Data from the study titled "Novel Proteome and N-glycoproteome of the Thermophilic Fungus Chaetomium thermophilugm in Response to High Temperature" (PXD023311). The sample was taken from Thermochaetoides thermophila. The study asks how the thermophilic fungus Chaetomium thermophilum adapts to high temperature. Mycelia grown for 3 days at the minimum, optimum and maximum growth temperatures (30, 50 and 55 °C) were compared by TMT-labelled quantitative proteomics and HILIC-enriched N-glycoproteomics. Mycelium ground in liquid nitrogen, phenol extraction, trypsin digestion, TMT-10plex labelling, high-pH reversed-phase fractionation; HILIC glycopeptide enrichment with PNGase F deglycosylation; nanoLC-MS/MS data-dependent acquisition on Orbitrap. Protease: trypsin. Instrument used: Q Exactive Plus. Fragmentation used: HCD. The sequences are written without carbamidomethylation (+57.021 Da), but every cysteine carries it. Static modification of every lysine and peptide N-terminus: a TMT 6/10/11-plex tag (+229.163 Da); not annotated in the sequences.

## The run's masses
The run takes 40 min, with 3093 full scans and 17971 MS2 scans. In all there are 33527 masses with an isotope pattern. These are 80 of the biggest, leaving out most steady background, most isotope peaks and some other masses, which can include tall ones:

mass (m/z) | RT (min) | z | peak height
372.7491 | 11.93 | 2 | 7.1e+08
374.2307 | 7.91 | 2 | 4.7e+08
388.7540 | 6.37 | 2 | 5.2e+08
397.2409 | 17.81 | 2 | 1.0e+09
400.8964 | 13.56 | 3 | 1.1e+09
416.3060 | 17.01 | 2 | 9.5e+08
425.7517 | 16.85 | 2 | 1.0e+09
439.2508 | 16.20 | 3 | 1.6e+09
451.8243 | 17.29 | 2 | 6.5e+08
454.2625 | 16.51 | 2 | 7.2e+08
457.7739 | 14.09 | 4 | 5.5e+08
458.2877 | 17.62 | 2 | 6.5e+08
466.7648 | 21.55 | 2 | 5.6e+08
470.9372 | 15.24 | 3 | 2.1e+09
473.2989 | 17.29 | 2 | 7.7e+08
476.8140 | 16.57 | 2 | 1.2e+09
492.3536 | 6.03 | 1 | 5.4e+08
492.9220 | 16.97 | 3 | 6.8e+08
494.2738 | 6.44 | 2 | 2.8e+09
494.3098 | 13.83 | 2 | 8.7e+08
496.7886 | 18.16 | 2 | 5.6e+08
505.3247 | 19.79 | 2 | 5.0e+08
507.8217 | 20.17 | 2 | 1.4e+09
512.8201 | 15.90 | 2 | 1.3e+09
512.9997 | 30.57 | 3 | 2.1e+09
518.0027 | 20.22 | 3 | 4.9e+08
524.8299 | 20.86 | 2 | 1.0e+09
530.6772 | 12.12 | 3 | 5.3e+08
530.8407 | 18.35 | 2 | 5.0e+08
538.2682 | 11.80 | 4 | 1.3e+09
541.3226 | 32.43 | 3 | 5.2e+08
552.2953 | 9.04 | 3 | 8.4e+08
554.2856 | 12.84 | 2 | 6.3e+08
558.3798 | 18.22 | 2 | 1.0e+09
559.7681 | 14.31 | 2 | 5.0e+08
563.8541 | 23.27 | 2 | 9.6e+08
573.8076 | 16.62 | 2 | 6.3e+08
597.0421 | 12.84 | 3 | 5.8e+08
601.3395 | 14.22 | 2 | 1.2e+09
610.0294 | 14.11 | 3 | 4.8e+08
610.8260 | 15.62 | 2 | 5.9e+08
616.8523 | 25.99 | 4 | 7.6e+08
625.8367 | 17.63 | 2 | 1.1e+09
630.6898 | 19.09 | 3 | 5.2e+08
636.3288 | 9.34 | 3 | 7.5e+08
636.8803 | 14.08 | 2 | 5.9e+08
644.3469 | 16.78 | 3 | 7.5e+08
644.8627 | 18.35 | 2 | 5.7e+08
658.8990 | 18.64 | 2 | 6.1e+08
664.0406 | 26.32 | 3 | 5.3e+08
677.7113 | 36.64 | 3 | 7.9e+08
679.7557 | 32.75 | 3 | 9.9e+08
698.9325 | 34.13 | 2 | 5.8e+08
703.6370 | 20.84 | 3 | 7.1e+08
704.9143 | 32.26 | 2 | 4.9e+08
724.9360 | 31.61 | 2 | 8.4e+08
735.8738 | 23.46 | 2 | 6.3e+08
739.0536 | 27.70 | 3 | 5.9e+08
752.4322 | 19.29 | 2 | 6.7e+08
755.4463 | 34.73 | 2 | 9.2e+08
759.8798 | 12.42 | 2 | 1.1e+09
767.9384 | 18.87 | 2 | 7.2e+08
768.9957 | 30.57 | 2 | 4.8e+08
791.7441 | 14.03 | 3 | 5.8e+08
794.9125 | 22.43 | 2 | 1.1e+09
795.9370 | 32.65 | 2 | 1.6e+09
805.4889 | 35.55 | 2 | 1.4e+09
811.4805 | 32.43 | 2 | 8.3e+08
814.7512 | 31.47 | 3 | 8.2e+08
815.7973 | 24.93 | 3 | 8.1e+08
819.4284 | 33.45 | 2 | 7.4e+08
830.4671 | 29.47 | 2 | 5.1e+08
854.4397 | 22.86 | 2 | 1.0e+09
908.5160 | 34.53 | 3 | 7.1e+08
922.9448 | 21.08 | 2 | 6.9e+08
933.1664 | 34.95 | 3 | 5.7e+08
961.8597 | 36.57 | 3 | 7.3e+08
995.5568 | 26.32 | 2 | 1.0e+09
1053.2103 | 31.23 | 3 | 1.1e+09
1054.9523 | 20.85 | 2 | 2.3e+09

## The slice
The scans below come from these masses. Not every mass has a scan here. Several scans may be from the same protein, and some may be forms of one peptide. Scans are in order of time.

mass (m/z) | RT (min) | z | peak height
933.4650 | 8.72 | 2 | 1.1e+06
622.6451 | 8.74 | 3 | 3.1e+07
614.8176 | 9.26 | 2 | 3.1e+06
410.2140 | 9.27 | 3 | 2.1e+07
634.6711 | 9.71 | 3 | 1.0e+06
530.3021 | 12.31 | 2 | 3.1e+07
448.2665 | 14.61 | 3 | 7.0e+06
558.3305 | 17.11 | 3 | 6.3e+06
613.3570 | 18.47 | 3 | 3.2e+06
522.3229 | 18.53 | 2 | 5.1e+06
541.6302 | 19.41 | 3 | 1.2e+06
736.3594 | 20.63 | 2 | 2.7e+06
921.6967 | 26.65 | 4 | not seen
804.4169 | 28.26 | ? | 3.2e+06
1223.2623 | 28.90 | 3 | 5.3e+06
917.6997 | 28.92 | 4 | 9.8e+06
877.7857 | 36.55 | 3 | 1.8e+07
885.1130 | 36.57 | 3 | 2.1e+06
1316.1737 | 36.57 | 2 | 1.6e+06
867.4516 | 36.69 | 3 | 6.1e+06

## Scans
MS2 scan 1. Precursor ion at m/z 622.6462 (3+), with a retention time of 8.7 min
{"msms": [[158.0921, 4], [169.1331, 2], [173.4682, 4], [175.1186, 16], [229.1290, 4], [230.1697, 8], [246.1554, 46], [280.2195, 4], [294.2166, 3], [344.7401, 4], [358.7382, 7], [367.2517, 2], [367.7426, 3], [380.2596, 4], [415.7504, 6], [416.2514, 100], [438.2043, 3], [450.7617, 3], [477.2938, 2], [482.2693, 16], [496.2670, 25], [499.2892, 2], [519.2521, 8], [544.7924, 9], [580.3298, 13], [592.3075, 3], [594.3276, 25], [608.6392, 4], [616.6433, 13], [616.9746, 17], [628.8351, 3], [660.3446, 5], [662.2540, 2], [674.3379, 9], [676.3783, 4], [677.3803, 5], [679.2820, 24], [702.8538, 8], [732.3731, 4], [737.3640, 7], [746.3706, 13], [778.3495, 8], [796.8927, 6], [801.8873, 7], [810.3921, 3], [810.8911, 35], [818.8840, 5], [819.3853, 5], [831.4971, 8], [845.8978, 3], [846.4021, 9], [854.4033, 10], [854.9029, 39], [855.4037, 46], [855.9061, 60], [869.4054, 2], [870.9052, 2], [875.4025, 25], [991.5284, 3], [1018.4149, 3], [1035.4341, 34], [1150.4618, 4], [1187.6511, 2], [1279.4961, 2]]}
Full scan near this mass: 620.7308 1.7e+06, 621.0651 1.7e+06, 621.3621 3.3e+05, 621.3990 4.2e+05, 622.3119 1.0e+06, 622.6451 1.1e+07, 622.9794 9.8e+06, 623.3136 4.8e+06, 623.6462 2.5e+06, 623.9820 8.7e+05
Fragment annotation:
- y(1), 175.1186
- y(2), 246.1554
- y(5), 519.2521
- y(6), 679.2820
- y(7), 778.3495
- y(8), 875.4025
- y(8)^2, 438.2043
- y(9), 1035.4341
- y(10), 1150.4618
- y(11), 1279.4961
- b(1)^2, 294.2166
- b(2)^2, 358.7382
- b(3), 831.4971
- b(3)^2, 416.2514
- b(4), 991.5284
- b(4)^2, 496.2670
- b(5)^2, 544.7924
- b(6), 1187.6511
- b(6)^2, 594.3276
- b(7)^2, 674.3379
- b(8)^2, 702.8538
- b(9)^2, 746.3706
- b(10)^2, 810.8911
- b(11)^2, 846.4021
- y(1)-NH3, 158.0921
- y(2)-NH3, 229.1290
- y(6)-NH3, 662.2540
- y(9)-NH3, 1018.4149
- b(9)-H2O^2, 737.3640
- b(10)-H2O^2, 801.8873
- p-H2O^3, 616.6433
- p-NH3^3, 616.9746
- cleaved tag, 230.1697
Rank 1: KEDCPVCGSEAR
Posterior probability: 99%
Protein: NEDD8-activating enzyme E1 catalytic subunit (CTHT_0057060, G0SCF8, Chaetomium thermophilum)

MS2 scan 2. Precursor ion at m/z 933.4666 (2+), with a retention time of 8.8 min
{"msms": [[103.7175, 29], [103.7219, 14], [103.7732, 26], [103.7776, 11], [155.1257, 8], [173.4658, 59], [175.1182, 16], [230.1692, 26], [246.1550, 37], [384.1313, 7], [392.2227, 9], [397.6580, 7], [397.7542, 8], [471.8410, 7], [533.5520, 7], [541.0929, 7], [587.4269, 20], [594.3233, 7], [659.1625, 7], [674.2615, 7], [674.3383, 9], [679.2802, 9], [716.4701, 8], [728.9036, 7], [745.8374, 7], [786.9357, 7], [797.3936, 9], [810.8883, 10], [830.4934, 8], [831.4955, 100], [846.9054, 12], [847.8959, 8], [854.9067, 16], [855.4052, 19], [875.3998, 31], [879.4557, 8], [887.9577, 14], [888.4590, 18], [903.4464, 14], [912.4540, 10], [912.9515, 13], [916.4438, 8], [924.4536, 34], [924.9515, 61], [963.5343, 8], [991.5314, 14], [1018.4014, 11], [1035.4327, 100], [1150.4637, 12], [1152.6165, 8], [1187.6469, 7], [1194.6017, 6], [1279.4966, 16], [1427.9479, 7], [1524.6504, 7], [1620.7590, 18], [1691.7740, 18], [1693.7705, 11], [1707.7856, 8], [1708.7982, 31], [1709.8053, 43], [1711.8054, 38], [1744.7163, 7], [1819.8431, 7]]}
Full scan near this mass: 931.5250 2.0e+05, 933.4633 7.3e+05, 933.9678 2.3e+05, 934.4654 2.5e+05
The same neutral mass as scan 1, in a different charge state and at about the same time. Shared peaks include scan 1's b(10)^2, y(1), y(2), y(6), y(8), y(9), y(10) and y(11).
Fragment annotation:
- y(1), 175.1182
- y(2), 246.1550
- y(6), 679.2802
- y(8), 875.3998
- y(9), 1035.4327
- y(10), 1150.4637
- y(11), 1279.4966
- b(1), 587.4269
- b(2), 716.4701
- b(3), 831.4955
- b(4), 991.5314
- b(6), 1187.6469
- b(6)^2, 594.3233
- b(7)^2, 674.3383
- b(10), 1620.7590
- b(10)^2, 810.8883
- y(9)-NH3, 1018.4014
- a(4), 963.5343
- p-H2O^2, 924.4536
- p-NH3^2, 924.9515
- cleaved tag, 230.1692
Rank 1: KEDCPVCGSEAR
Posterior probability: 99%
Protein: NEDD8-activating enzyme E1 catalytic subunit (CTHT_0057060, G0SCF8, Chaetomium thermophilum)

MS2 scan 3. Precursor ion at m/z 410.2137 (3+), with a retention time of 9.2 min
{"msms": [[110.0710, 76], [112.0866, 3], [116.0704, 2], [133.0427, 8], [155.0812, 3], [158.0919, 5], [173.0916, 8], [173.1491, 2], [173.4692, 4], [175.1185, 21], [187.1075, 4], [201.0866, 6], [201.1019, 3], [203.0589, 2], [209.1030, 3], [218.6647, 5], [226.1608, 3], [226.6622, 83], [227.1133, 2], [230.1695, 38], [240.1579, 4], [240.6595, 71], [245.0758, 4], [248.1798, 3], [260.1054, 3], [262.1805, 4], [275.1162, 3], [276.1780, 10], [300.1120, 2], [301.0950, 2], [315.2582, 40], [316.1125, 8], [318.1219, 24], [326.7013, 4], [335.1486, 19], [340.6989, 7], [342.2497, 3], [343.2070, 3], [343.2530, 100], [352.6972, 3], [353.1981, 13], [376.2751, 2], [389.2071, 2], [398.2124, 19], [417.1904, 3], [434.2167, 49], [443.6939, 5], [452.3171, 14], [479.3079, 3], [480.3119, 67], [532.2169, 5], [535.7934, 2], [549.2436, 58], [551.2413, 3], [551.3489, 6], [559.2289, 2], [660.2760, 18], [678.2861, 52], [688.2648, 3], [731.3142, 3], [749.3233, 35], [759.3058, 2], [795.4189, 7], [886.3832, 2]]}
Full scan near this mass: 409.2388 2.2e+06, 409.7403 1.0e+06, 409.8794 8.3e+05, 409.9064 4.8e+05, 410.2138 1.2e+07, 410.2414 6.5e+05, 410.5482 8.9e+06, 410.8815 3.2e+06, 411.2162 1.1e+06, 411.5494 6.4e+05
Fragment annotation:
- y(1), 175.1185
- y(2), 335.1486
- y(3), 434.2167
- y(4), 549.2436
- y(5), 678.2861
- y(6), 749.3233
- y(7), 886.3832
- y(7)^2, 443.6939
- b(1), 343.2530
- b(2), 480.3119
- b(2)^2, 240.6595
- b(3), 551.3489
- b(3)^2, 276.1780
- b(4)^2, 340.6989
- b(5), 795.4189
- b(5)^2, 398.2124
- y(1)-NH3, 158.0919
- y(2)-NH3, 318.1219
- y(3)-NH3, 417.1904
- y(4)-NH3, 532.2169
- y(5)-H2O, 660.2760
- y(6)-H2O, 731.3142
- b(5)-H2O^2, 389.2071
- a(1), 315.2582
- a(2), 452.3171
- internal-AE-CO, 173.0916
- internal-AE, 201.0866
- internal-HA, 209.1030
- internal-ED, 245.0758
- internal-VC, 260.1054
- internal-AED, 316.1125
- imm. H, 110.0710
- imm. R-NH3, 112.0866
- imm. C(cam), 133.0427
- cleaved tag, 230.1695
Rank 1: IHAEDVCR
Posterior probability: 99%
Protein: CTLH domain-containing protein (CTHT_0039350, G0S492, Chaetomium thermophilum)

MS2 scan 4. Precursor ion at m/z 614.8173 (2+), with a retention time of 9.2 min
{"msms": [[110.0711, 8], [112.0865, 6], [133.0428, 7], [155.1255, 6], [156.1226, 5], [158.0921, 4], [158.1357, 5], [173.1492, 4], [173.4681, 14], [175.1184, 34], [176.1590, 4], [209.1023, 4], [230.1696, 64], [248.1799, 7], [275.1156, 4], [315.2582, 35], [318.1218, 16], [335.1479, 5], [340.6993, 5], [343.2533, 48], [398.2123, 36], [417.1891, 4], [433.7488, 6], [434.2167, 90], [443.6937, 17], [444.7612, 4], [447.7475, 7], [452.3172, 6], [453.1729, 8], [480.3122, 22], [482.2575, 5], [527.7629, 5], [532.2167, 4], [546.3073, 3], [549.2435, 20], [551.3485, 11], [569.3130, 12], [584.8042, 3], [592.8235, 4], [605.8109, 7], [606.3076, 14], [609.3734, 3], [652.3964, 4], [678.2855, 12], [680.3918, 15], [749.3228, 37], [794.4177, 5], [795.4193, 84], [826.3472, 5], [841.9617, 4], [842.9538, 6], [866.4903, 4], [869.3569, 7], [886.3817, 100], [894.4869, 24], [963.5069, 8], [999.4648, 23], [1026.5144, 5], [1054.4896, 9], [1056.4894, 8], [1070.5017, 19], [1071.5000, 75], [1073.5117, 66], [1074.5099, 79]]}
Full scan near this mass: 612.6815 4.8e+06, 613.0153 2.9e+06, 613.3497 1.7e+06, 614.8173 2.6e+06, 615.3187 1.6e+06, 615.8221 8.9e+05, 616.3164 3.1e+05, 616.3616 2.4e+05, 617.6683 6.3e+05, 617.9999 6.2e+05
The same neutral mass as scan 3, in a different charge state and at about the same time. Recurring here: that scan's y(1), y(2), y(3), y(4), y(5), y(6), y(7) and y(7)^2.
Fragment annotation:
- y(1), 175.1184
- y(2), 335.1479
- y(3), 434.2167
- y(4), 549.2435
- y(5), 678.2855
- y(6), 749.3228
- y(7), 886.3817
- y(7)^2, 443.6937
- b(1), 343.2533
- b(2), 480.3122
- b(3), 551.3485
- b(4), 680.3918
- b(4)^2, 340.6993
- b(5), 795.4193
- b(5)^2, 398.2123
- b(6), 894.4869
- b(6)^2, 447.7475
- b(7)^2, 527.7629
- y(1)-NH3, 158.0921
- y(2)-NH3, 318.1218
- y(3)-NH3, 417.1891
- y(4)-NH3, 532.2167
- y(7)-NH3, 869.3569
- a(1), 315.2582
- a(2), 452.3172
- a(4), 652.3964
- a(6), 866.4903
- p-H2O^2, 605.8109
- p-NH3^2, 606.3076
- internal-HA, 209.1023
- internal-HAED, 453.1729
- imm. H, 110.0711
- imm. R-NH3, 112.0865
- imm. C(cam), 133.0428
- cleaved tag, 230.1696
Rank 1: IHAEDVCR
Posterior probability: 99%
Protein: CTLH domain-containing protein (CTHT_0039350, G0S492, Chaetomium thermophilum)

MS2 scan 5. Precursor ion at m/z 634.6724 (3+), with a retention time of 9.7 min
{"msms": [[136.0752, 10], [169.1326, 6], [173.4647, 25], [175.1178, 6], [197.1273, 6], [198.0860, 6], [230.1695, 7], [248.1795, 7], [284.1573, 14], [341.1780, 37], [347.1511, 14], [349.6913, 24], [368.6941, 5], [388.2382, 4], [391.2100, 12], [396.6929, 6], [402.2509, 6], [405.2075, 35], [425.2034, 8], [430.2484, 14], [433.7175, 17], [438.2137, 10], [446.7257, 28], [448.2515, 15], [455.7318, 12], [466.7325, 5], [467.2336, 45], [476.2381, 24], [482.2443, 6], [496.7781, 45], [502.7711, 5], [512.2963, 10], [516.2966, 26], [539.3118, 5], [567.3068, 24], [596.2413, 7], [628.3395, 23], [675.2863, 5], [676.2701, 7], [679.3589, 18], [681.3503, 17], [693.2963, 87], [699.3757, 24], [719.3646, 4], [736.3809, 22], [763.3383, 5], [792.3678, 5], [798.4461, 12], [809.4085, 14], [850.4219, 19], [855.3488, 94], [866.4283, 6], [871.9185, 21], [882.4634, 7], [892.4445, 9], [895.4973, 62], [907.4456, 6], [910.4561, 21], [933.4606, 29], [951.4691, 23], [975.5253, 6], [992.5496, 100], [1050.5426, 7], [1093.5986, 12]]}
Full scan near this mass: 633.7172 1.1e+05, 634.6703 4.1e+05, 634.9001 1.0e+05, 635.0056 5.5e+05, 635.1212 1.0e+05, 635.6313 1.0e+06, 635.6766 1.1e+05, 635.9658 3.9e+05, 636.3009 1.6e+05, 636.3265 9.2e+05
Fragment annotation:
- y(1), 175.1178
- y(5), 628.3395
- y(6), 699.3757
- y(7), 798.4461
- y(8), 895.4973
- y(8)^2, 448.2515
- y(9), 992.5496
- y(9)^2, 496.7781
- y(10), 1093.5986
- b(2), 430.2484
- b(3), 567.3068
- b(3)^2, 284.1573
- b(4), 681.3503
- b(4)^2, 341.1780
- b(5), 809.4085
- b(5)^2, 405.2075
- b(6), 910.4561
- b(6)^2, 455.7318
- y(7)-NH3^2, 391.2100
- y(9)-NH3, 975.5253
- b(5)-NH3^2, 396.6929
- b(6)-H2O, 892.4445
- b(6)-H2O^2, 446.7257
- a(3), 539.3118
- a(6), 882.4634
- internal-PV-CO, 169.1326
- internal-PV, 197.1273
- cleaved tag, 230.1695
Rank 1: AEHNQTPPVAPEQVR
Posterior probability: 99%
Protein: Ubiquitin interaction domain-containing protein (CTHT_0028720, G0S7T2, Chaetomium thermophilum)

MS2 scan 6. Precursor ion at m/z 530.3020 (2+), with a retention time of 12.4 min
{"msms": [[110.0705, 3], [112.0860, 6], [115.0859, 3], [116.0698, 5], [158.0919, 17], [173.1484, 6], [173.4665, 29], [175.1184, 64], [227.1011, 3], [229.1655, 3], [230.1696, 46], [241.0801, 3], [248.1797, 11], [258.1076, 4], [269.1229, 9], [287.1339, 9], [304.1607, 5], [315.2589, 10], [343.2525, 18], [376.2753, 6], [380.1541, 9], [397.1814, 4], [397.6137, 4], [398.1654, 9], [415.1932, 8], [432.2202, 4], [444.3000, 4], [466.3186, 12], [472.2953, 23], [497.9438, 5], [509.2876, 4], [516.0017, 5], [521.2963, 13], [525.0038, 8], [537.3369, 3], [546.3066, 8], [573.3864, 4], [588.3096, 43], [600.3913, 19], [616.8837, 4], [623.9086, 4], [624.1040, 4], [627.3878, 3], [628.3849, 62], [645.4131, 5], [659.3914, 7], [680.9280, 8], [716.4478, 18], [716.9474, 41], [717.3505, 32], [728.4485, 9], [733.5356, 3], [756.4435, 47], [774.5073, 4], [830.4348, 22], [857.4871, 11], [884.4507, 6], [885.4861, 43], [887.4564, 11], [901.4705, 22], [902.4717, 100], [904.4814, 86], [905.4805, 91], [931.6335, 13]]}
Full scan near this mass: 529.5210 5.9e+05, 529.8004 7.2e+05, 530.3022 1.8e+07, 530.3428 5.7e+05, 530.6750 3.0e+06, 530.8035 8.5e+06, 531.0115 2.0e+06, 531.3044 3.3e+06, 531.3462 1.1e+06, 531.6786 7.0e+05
Fragment annotation:
- y(1), 175.1184
- y(2), 304.1607
- y(3), 432.2202
- y(5), 588.3096
- y(6), 717.3505
- b(1), 343.2525
- b(2), 472.2953
- b(4), 628.3849
- b(5), 756.4435
- b(6), 885.4861
- y(1)-NH3, 158.0919
- y(2)-NH3, 287.1339
- y(3)-NH3, 415.1932
- a(1), 315.2589
- a(2), 444.3000
- a(4), 600.3913
- a(5), 728.4485
- p-H2O^2, 521.2963
- imm. R-NH3, 112.0860
- cleaved tag, 230.1696
Rank 1: LEGVQER
Posterior probability: 95%
Protein: argininosuccinate lyase (CTHT_0047460, G0S9W9, Chaetomium thermophilum)
Likely co-fragmented peptide: NTTIPTKK, 3+, precursor 530.68. Ions: y(1) 376.2753, b(3) 546.3066, b(4) 659.3914, y(2) 733.5356, b(6) 857.4871, y(4) 931.6335

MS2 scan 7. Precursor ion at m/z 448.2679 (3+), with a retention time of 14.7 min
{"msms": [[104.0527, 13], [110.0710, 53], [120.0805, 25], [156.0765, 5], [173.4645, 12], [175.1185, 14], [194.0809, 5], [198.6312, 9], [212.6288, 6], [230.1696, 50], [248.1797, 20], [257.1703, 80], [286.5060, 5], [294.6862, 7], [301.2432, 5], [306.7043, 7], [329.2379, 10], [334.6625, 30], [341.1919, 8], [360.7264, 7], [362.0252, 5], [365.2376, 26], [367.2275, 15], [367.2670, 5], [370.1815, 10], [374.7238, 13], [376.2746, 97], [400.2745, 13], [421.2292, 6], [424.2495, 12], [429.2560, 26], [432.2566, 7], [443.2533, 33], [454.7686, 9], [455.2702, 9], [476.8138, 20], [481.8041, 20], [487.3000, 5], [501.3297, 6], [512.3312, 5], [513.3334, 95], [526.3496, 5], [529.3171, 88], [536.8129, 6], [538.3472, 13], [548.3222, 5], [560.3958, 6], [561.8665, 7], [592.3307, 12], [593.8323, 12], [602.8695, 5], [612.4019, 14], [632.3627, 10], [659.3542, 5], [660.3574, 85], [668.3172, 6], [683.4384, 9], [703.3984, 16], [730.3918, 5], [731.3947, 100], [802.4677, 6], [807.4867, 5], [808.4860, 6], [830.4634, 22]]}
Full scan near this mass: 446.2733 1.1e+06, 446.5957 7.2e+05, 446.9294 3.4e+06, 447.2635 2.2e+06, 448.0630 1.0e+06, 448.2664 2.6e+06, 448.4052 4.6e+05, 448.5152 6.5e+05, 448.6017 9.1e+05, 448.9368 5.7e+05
Fragment annotation:
- y(1), 376.2746
- y(2), 513.3334
- y(2)^2, 257.1703
- y(3), 612.4019
- y(3)^2, 306.7043
- y(4), 683.4384
- b(1), 329.2379
- b(2), 400.2745
- b(3), 529.3171
- b(4), 660.3574
- b(5), 731.3947
- b(6), 830.4634
- a(1), 301.2432
- a(4), 632.3627
- a(5), 703.3984
- a(6), 802.4677
- imm. M, 104.0527
- imm. H, 110.0710
- cleaved tag, 230.1696
Rank 1: VAEMAVHK
Posterior probability: 99%
Protein: CTLH domain-containing protein (CTHT_0039350, G0S492, Chaetomium thermophilum)

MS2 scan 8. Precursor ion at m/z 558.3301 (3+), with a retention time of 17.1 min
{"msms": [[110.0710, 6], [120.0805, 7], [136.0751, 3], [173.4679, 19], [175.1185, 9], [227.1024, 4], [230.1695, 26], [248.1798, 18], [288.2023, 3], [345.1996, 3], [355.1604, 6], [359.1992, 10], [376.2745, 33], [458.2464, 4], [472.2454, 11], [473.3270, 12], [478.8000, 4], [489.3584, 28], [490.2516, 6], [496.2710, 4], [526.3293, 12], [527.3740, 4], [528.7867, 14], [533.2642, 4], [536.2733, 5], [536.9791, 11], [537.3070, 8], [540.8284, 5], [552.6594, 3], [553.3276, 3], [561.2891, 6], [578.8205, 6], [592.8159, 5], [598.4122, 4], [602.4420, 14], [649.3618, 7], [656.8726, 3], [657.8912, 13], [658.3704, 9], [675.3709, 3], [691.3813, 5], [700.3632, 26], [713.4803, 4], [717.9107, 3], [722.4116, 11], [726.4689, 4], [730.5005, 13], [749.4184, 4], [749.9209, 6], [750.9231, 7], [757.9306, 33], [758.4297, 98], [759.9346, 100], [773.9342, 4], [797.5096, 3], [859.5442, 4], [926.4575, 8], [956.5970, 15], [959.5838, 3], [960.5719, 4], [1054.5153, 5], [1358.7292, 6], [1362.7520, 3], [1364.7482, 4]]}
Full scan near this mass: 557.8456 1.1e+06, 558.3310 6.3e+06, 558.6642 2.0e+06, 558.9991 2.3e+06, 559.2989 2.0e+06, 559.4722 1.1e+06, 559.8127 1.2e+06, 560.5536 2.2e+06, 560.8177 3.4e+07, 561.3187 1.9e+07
Fragment annotation:
- y(1), 376.2745
- y(2), 489.3584
- y(3), 602.4420
- y(4), 730.5005
- y(5), 859.5442
- y(6), 956.5970
- y(6)^2, 478.8000
- y(9)^2, 657.8912
- b(2), 490.2516
- b(3), 561.2891
- b(4)^2, 359.1992
- b(6)^2, 472.2454
- b(7)^2, 536.2733
- b(8)^2, 592.8159
- b(9)^2, 649.3618
- y(4)-NH3, 713.4803
- b(4)-NH3, 700.3632
- b(6)-NH3, 926.4575
- b(7)-NH3, 1054.5153
- p-NH3^3, 552.6594
- internal-PEQ, 355.1604
- cleaved tag, 230.1695
Rank 1: EMARPEQILK
Posterior probability: 99%
Protein: 2-dehydropantoate 2-reductase (CTHT_0043150, G0SAQ8, Chaetomium thermophilum)

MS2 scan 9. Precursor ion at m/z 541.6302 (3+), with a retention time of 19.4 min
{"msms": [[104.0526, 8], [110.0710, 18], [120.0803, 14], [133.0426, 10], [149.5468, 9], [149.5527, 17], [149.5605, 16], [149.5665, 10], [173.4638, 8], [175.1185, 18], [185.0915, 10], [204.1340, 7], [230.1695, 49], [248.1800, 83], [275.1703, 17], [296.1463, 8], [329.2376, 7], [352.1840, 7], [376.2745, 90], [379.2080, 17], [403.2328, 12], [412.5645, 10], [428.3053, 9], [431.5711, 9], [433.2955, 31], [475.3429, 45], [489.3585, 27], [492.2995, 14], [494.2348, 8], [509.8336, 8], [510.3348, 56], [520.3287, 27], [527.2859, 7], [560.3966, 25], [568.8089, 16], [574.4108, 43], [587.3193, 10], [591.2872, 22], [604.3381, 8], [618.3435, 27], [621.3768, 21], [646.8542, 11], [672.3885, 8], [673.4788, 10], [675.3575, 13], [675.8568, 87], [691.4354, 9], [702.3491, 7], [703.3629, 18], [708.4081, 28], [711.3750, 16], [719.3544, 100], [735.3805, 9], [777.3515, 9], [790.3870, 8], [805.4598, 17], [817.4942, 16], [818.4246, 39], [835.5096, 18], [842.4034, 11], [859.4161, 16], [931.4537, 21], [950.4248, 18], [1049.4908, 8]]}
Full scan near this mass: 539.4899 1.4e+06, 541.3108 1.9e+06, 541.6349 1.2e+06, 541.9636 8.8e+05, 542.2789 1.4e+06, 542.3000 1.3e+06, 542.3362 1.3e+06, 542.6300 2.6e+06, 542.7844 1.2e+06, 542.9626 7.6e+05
Fragment annotation:
- y(1), 376.2745
- y(2), 433.2955
- y(3), 520.3287
- y(4), 621.3768
- y(5), 708.4081
- y(6), 805.4598
- y(6)^2, 403.2328
- b(4), 719.3544
- b(5), 818.4246
- cleaved tag, 230.1695
Rank 1: SWTDVPSTSGK
Posterior probability: 99%
Protein: Putative phosphatidylinositol transporter protein (CTHT_0069640, G0SHD5, Chaetomium thermophilum)

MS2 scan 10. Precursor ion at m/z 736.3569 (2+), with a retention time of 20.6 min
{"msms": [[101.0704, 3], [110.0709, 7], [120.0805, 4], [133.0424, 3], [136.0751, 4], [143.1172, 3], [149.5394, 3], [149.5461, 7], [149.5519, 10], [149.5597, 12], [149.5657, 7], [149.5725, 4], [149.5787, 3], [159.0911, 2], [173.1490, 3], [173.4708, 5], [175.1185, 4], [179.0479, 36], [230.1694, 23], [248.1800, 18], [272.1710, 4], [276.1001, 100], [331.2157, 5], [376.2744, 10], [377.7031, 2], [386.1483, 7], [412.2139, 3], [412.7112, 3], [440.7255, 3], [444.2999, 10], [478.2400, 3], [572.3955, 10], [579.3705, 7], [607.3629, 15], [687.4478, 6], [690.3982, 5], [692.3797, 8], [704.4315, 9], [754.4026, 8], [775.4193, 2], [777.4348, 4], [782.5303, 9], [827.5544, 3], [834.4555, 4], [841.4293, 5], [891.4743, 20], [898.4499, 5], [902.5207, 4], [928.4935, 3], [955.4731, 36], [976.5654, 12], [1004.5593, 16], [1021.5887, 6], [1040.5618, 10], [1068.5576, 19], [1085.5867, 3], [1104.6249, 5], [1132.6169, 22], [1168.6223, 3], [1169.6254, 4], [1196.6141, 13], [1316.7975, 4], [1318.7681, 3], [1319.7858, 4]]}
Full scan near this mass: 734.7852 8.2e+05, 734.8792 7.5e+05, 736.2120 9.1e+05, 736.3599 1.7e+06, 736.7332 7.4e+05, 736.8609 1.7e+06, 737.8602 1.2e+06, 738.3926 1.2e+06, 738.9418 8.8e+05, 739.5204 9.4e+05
Fragment annotation:
- y(1), 179.0479
- y(2), 276.1001
- b(1), 331.2157
- b(2), 444.2999
- b(3), 607.3629
- b(4), 754.4026
- b(5), 841.4293
- b(6), 898.4499
- b(7), 955.4731
- b(8), 1068.5576
- b(9), 1196.6141
- y(3)-H2O, 386.1483
- b(4)-CH4SO, 690.3982
- b(5)-CH4SO, 777.4348
- b(6)-CH4SO, 834.4555
- b(7)-CH4SO, 891.4743
- b(8)-CH4SO, 1004.5593
- b(9)-CH4SO, 1132.6169
- a(3), 579.3705
- a(8), 1040.5618
- a(9), 1168.6223
- imm. Q, 101.0704
- imm. C(cam), 133.0424
- imm. Y, 136.0751
- cleaved tag, 230.1694
- a(9)+i, 1169.6254
Rank 1: TLYM(ox)SGGIQPC
Posterior probability: 99%
Protein: Pyruvate dehydrogenase E1 component subunit beta, mitochondrial (CTHT_0006350, G0RYE0, Chaetomium thermophilum)

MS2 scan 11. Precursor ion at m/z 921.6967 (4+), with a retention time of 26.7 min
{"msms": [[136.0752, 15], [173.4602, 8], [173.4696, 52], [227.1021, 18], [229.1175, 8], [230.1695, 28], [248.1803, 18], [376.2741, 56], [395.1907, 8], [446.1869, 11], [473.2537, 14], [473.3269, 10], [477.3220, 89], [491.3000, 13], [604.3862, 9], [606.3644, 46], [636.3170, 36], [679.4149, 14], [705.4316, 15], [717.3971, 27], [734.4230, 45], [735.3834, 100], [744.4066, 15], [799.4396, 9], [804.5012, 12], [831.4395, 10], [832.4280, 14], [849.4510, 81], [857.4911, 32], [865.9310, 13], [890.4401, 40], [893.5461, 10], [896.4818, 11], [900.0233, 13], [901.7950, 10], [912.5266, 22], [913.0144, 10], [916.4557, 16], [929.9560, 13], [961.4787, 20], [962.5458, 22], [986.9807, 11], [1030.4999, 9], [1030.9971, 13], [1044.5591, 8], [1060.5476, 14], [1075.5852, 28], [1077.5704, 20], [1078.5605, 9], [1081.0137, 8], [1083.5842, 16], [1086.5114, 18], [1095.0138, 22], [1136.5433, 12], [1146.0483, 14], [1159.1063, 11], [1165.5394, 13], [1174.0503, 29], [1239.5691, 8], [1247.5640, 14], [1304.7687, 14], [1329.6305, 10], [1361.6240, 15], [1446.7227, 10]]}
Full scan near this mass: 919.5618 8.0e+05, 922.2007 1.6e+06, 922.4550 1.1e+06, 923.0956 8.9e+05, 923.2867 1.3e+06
Fragment annotation:
- y(1), 376.2741
- y(2), 477.3220
- y(3), 606.3644
- y(4), 734.4230
- y(5), 849.4510
- b(2), 473.2537
- b(3), 636.3170
- b(4), 735.3834
- b(6), 961.4787
- b(7), 1060.5476
- b(11), 1446.7227
- b(13)^2, 865.9310
- b(14)^2, 929.9560
- b(15)^2, 986.9807
- b(16)^2, 1030.4999
- b(17)^2, 1095.0138
- b(19)^2, 1174.0503
- b(20)^2, 1247.5640
- b(22)^2, 1361.6240
- y(4)-NH3, 717.3971
- y(5)-H2O, 831.4395
- b(17)-NH3^2, 1086.5114
- b(18)-H2O^2, 1136.5433
- b(19)-NH3^2, 1165.5394
- internal-PE, 227.1021
- internal-EV, 229.1175
- imm. Y, 136.0752
- cleaved tag, 230.1695
- b(16)^2+i, 1030.9971
Rank 1: DQYVPEVSALDFHQNSETGM(ox)LDIDQETK
Posterior probability: 99%
Protein: 40S ribosomal protein S17-like protein (CTHT_0037790, G0S871, Chaetomium thermophilum)

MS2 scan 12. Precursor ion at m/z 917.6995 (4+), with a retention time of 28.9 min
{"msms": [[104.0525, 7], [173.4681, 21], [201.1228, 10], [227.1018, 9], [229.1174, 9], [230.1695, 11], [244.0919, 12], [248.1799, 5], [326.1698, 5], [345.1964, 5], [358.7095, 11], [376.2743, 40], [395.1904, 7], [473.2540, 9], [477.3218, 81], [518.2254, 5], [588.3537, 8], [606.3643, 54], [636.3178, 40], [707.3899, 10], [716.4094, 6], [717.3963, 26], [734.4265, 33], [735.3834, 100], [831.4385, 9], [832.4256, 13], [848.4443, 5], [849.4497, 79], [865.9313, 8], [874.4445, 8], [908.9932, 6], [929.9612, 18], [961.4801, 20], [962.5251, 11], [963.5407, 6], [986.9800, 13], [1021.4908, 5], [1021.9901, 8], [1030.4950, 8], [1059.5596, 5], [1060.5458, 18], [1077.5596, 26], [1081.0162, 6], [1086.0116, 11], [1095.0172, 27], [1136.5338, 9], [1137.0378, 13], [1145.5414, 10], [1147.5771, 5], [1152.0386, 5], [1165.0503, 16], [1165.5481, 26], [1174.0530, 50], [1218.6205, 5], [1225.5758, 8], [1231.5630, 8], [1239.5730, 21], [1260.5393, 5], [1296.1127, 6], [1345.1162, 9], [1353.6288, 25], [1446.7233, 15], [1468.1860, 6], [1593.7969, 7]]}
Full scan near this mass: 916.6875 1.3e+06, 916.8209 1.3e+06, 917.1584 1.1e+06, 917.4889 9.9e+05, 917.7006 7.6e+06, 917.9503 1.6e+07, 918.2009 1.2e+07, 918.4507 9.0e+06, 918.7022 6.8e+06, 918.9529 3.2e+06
Against scan 11, the neutral mass is about 15.99 Da lighter. Shared peaks include that scan's b(16)^2, b(17)^2, b(19)^2, y(1), y(2), y(3), y(4) and y(5). Moved by the same mass, divided by the ion's charge: that scan's b(20)^2 to 1239.5730, b(22)^2 to 1353.6288.
Fragment annotation:
- y(1), 376.2743
- y(2), 477.3218
- y(3), 606.3643
- y(4), 734.4265
- y(5), 849.4497
- y(6), 962.5251
- y(7), 1077.5596
- y(19)^2, 1225.5758
- b(1), 345.1964
- b(2), 473.2540
- b(3), 636.3178
- b(4), 735.3834
- b(6), 961.4801
- b(7), 1060.5458
- b(8), 1147.5771
- b(9), 1218.6205
- b(11), 1446.7233
- b(12), 1593.7969
- b(13)^2, 865.9313
- b(14)^2, 929.9612
- b(15)^2, 986.9800
- b(16)^2, 1030.4950
- b(17)^2, 1095.0172
- b(18)^2, 1145.5414
- b(19)^2, 1174.0530
- b(20)^2, 1239.5730
- b(21)^2, 1296.1127
- b(22)^2, 1353.6288
- y(3)-H2O, 588.3537
- y(4)-H2O, 716.4094
- y(4)-NH3, 717.3963
- y(4)-H2O^2, 358.7095
- y(5)-H2O, 831.4385
- b(16)-H2O^2, 1021.4908
- b(16)-NH3^2, 1021.9901
- b(17)-H2O^2, 1086.0116
- b(18)-H2O^2, 1136.5338
- b(18)-NH3^2, 1137.0378
- b(19)-H2O^2, 1165.0503
- b(19)-NH3^2, 1165.5481
- b(22)-NH3^2, 1345.1162
- a(4), 707.3899
- internal-EV-CO, 201.1228
- internal-PE, 227.1018
- internal-EV, 229.1174
- internal-DQ, 244.0919
- internal-VPE, 326.1698
- imm. M, 104.0525
- cleaved tag, 230.1695
Rank 1: DQYVPEVSALDFHQNSETGMLDIDQETK
Posterior probability: 99%
Protein: 40S ribosomal protein S17-like protein (CTHT_0037790, G0S871, Chaetomium thermophilum)

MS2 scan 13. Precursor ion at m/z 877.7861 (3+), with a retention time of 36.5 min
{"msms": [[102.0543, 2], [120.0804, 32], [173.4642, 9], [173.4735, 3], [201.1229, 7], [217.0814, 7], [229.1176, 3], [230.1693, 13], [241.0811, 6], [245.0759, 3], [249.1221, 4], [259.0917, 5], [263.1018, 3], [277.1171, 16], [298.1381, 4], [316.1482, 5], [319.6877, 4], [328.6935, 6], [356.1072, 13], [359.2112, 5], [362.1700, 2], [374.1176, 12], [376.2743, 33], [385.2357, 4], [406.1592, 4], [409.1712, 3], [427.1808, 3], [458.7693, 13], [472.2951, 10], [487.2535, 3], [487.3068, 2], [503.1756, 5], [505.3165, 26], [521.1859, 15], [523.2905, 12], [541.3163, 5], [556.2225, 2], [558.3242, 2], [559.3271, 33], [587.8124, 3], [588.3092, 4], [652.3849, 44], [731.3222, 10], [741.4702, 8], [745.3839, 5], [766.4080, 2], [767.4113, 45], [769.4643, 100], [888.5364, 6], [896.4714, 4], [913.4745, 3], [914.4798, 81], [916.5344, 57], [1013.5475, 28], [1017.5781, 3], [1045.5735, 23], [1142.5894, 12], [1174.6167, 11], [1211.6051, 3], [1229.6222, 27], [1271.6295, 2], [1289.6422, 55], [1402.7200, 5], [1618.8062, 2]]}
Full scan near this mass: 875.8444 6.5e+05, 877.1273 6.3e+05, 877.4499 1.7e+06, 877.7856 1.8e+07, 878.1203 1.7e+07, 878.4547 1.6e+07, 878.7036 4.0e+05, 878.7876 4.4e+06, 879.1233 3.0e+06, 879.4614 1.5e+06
Fragment annotation:
- y(1), 376.2743
- y(2), 505.3165
- y(3), 652.3849
- y(4), 767.4113
- y(5), 914.4798
- y(6), 1013.5475
- y(7), 1142.5894
- y(8), 1229.6222
- b(1), 359.2112
- b(2), 472.2951
- b(3), 559.3271
- b(5), 769.4643
- b(6), 916.5344
- b(7), 1045.5735
- b(8), 1174.6167
- b(9), 1289.6422
- b(10), 1402.7200
- b(12), 1618.8062
- y(2)-H2O, 487.3068
- y(5)-H2O, 896.4714
- y(8)-H2O, 1211.6051
- b(3)-H2O, 541.3163
- b(9)-H2O, 1271.6295
- a(5), 741.4702
- a(6), 888.5364
- a(7), 1017.5781
- internal-IS, 201.1229
- internal-SE, 217.0814
- internal-DI, 229.1176
- internal-EE-H2O, 241.0811
- internal-ED, 245.0759
- internal-FE-CO, 249.1221
- internal-EE, 259.0917
- internal-FD, 263.1018
- internal-FE, 277.1171
- internal-DIS-H2O, 298.1381
- internal-DIS, 316.1482
- internal-EED-H2O, 356.1072
- internal-VFD, 362.1700
- internal-EED, 374.1176
- internal-FEE, 406.1592
- internal-PLFE, 487.2535
- internal-FEED, 521.1859
- internal-PLFEED, 731.3222
- imm. E, 102.0543
- imm. F, 120.0804
- cleaved tag, 230.1693
Rank 1: EISPLFEEDISEVFDFEK
Posterior probability: 99%
Protein: argininosuccinate lyase (CTHT_0047460, G0S9W9, Chaetomium thermophilum)

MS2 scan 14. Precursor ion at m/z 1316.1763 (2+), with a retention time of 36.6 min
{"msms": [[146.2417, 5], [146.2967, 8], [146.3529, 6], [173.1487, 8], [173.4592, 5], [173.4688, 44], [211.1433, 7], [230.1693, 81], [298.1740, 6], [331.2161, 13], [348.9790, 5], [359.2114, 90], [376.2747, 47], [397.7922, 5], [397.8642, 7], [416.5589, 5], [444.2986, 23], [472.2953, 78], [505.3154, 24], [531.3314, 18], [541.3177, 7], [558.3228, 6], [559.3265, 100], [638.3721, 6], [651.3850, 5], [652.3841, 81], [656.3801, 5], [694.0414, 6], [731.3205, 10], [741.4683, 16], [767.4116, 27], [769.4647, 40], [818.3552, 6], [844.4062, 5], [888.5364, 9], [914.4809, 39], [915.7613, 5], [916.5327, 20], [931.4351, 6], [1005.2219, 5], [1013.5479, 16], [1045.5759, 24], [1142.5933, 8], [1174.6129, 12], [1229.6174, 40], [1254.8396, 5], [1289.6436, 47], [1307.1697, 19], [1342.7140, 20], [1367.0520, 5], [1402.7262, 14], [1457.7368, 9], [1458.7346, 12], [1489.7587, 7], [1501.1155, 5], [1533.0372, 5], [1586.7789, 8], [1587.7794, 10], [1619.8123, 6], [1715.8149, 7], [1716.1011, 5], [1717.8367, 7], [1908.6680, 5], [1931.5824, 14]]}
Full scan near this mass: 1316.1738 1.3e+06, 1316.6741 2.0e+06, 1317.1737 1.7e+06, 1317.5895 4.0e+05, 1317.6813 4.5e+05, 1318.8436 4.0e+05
The same neutral mass as scan 13, in a different charge state and at about the same time. Recurring here: that scan's y(1), y(2), y(3), y(4), y(5), y(6), y(7) and y(8).
Fragment annotation:
- y(1), 376.2747
- y(2), 505.3154
- y(3), 652.3841
- y(4), 767.4116
- y(5), 914.4809
- y(6), 1013.5479
- y(7), 1142.5933
- y(8), 1229.6174
- y(9), 1342.7140
- y(10), 1457.7368
- y(11), 1586.7789
- y(12), 1715.8149
- b(1), 359.2114
- b(2), 472.2953
- b(3), 559.3265
- b(4), 656.3801
- b(5), 769.4647
- b(6), 916.5327
- b(7), 1045.5759
- b(8), 1174.6129
- b(9), 1289.6436
- b(10), 1402.7262
- b(11), 1489.7587
- b(3)-H2O, 541.3177
- b(4)-H2O, 638.3721
- a(1), 331.2161
- a(2), 444.2986
- a(3), 531.3314
- a(5), 741.4683
- a(6), 888.5364
- p-H2O^2, 1307.1697
- internal-PL, 211.1433
- internal-ISP, 298.1740
- internal-PLFEED, 731.3205
- cleaved tag, 230.1693
- y(10)+i, 1458.7346
- y(11)+i, 1587.7794
Rank 1: EISPLFEEDISEVFDFEK
Posterior probability: 99%
Protein: argininosuccinate lyase (CTHT_0047460, G0S9W9, Chaetomium thermophilum)

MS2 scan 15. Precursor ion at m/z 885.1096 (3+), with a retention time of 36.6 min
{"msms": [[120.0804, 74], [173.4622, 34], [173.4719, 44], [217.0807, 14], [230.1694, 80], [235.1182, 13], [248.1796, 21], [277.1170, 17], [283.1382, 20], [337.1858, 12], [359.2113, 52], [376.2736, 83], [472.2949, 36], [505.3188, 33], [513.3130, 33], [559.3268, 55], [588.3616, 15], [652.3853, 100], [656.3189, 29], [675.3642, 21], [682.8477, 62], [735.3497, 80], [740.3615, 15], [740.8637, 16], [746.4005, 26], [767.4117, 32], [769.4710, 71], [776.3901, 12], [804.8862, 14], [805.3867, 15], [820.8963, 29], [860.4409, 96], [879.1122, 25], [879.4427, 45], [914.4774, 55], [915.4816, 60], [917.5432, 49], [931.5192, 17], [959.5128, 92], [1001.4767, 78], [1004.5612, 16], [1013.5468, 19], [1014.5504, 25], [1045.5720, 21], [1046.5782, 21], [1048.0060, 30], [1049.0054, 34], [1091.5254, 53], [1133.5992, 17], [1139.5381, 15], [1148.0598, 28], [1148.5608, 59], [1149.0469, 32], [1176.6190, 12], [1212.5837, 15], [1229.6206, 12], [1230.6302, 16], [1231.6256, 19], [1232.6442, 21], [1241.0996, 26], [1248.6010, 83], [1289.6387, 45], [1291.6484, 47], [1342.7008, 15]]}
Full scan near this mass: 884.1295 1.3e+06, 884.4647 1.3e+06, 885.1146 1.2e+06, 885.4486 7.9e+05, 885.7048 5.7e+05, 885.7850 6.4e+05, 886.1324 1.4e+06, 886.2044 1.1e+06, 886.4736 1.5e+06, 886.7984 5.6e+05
Against scan 14, the neutral mass is about 21.97 Da heavier. The peaks in common include that scan's y(1), y(2), y(3), y(4), y(5), y(6), y(8) and y(9).
Fragment annotation:
- y(1), 376.2736
- y(2), 505.3188
- y(3), 652.3853
- y(4), 767.4117
- y(5), 914.4774
- y(6), 1013.5468
- y(8), 1229.6206
- y(9), 1342.7008
- y(10)^2, 740.3615
- y(11)^2, 804.8862
- y(15)^2, 1048.0060
- y(16)^2, 1091.5254
- y(17)^2, 1148.0598
- b(1), 359.2113
- b(2), 472.2949
- b(3), 559.3268
- b(5), 769.4710
- b(7), 1045.5720
- y(8)-NH3, 1212.5837
- y(17)-NH3^2, 1139.5381
- p-H2O^3, 879.1122
- p-NH3^3, 879.4427
- imm. F, 120.0804
- cleaved tag, 230.1694
- y(10)^2+i, 740.8637
- y(11)^2+i, 805.3867
- y(5)+i, 915.4816
- b(7)+i, 1046.5782
- y(17)^2+i, 1148.5608
- y(8)+i, 1230.6302
- y(8)+2i, 1231.6256
Rank 1: EISPLFEEDISEVFDFEK + a sodium ion in place of a proton (+21.982 Da) (site open)
Posterior probability: 90%
Protein: argininosuccinate lyase (CTHT_0047460, G0S9W9, Chaetomium thermophilum)

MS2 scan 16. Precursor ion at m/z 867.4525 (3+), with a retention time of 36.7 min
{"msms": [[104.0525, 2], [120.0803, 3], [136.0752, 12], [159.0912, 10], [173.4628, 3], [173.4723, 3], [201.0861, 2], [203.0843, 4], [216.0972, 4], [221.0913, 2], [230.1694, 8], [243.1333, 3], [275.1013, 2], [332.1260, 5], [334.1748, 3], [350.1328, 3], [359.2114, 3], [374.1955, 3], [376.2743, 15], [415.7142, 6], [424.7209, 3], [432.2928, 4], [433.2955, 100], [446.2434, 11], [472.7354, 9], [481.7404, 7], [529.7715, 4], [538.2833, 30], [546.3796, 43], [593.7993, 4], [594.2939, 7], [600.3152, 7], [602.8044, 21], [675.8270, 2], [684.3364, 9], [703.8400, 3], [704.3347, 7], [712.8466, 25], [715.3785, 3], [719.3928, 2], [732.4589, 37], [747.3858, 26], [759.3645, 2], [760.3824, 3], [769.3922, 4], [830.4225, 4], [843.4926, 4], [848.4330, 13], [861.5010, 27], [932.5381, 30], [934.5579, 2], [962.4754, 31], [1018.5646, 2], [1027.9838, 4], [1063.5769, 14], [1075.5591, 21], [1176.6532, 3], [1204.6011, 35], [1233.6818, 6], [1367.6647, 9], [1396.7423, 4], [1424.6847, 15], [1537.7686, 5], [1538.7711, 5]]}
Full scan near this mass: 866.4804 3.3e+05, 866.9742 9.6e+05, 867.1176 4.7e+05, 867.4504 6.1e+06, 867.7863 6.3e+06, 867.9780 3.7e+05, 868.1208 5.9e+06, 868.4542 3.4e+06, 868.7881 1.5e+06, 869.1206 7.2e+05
Fragment annotation:
- y(1), 376.2743
- y(2), 433.2955
- y(3), 546.3796
- y(4), 732.4589
- y(5), 861.5010
- y(6), 932.5381
- y(7), 1063.5769
- y(8), 1176.6532
- y(9), 1233.6818
- y(10), 1396.7423
- b(1), 359.2114
- b(2), 446.2434
- b(4), 600.3152
- b(5), 747.3858
- b(6), 848.4330
- b(7), 962.4754
- b(8), 1075.5591
- b(9), 1204.6011
- b(10), 1367.6647
- b(11), 1424.6847
- b(12), 1537.7686
- y(5)-H2O, 843.4926
- b(6)-H2O, 830.4225
- a(5), 719.3928
- internal-AE, 201.0861
- internal-MA, 203.0843
- internal-TN, 216.0972
- internal-YG, 221.0913
- internal-LE, 243.1333
- internal-MAE, 332.1260
- internal-YGL, 334.1748
- internal-EYG, 350.1328
- imm. M, 104.0525
- imm. F, 120.0803
- imm. Y, 136.0752
- imm. W, 159.0912
- cleaved tag, 230.1694
- b(12)+i, 1538.7711
Rank 1: ESPGFTNLEYGLMAEWLGK
Posterior probability: 99%
Protein: Dehydrogenase-like protein (CTHT_0028640, G0S7S4, Chaetomium thermophilum)

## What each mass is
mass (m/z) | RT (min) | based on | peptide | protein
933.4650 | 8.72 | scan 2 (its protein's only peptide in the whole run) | KEDCPVCGSEAR | NEDD8-activating enzyme E1 catalytic subunit (G0SCF8) (rests on one peptide)
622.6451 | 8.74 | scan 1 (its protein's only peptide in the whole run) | KEDCPVCGSEAR | NEDD8-activating enzyme E1 catalytic subunit (G0SCF8) (rests on one peptide)
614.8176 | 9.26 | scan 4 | IHAEDVCR | CTLH domain-containing protein (G0S492)
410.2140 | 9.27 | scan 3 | IHAEDVCR | CTLH domain-containing protein (G0S492)
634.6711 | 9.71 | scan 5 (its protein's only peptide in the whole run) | AEHNQTPPVAPEQVR | Ubiquitin interaction domain-containing protein (G0S7T2) (rests on one peptide)
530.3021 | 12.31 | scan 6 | LEGVQER | argininosuccinate lyase (G0S9W9)
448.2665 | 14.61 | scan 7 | VAEMAVHK | CTLH domain-containing protein (G0S492)
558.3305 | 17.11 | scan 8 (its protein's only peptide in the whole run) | EMARPEQILK | 2-dehydropantoate 2-reductase (G0SAQ8) (rests on one peptide)
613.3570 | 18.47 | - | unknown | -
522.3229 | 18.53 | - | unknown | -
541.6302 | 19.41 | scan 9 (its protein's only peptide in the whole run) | SWTDVPSTSGK | Putative phosphatidylinositol transporter protein (G0SHD5) (rests on one peptide)
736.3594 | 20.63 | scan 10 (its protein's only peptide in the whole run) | TLYM(ox)SGGIQPC | CTHT_0006350 (rests on one peptide)
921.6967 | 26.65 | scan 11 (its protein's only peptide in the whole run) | DQYVPEVSALDFHQNSETGM(ox)LDIDQETK | 40S ribosomal protein S17-like protein (G0S871) (rests on one peptide)
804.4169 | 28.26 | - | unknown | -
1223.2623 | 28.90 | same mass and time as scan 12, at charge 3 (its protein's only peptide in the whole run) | DQYVPEVSALDFHQNSETGMLDIDQETK | 40S ribosomal protein S17-like protein (G0S871) (rests on one peptide)
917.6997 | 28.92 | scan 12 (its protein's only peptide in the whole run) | DQYVPEVSALDFHQNSETGMLDIDQETK | 40S ribosomal protein S17-like protein (G0S871) (rests on one peptide)
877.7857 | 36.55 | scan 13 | EISPLFEEDISEVFDFEK | argininosuccinate lyase (G0S9W9)
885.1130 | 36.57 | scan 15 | EISPLFEEDISEVFDFEK plus a sodium ion in place of a proton (+21.982 Da), site not determined | argininosuccinate lyase (G0S9W9)
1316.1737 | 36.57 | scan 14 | EISPLFEEDISEVFDFEK | argininosuccinate lyase (G0S9W9)
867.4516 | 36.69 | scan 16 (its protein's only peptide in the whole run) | ESPGFTNLEYGLMAEWLGK | Dehydrogenase-like protein (G0S7S4) (rests on one peptide)

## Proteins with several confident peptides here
- Scans 3, 4 and 7: 2 peptides of CTLH domain-containing protein (CTHT_0039350, G0S492, Chaetomium thermophilum). These scans cover residues 23-30 and 209-216 of its 243 residues.
- Scans 6, 13, 14 and 15: 2 peptides of argininosuccinate lyase (CTHT_0047460, G0S9W9, Chaetomium thermophilum). These scans cover residues 194-200 and 422-439 of its 471 residues.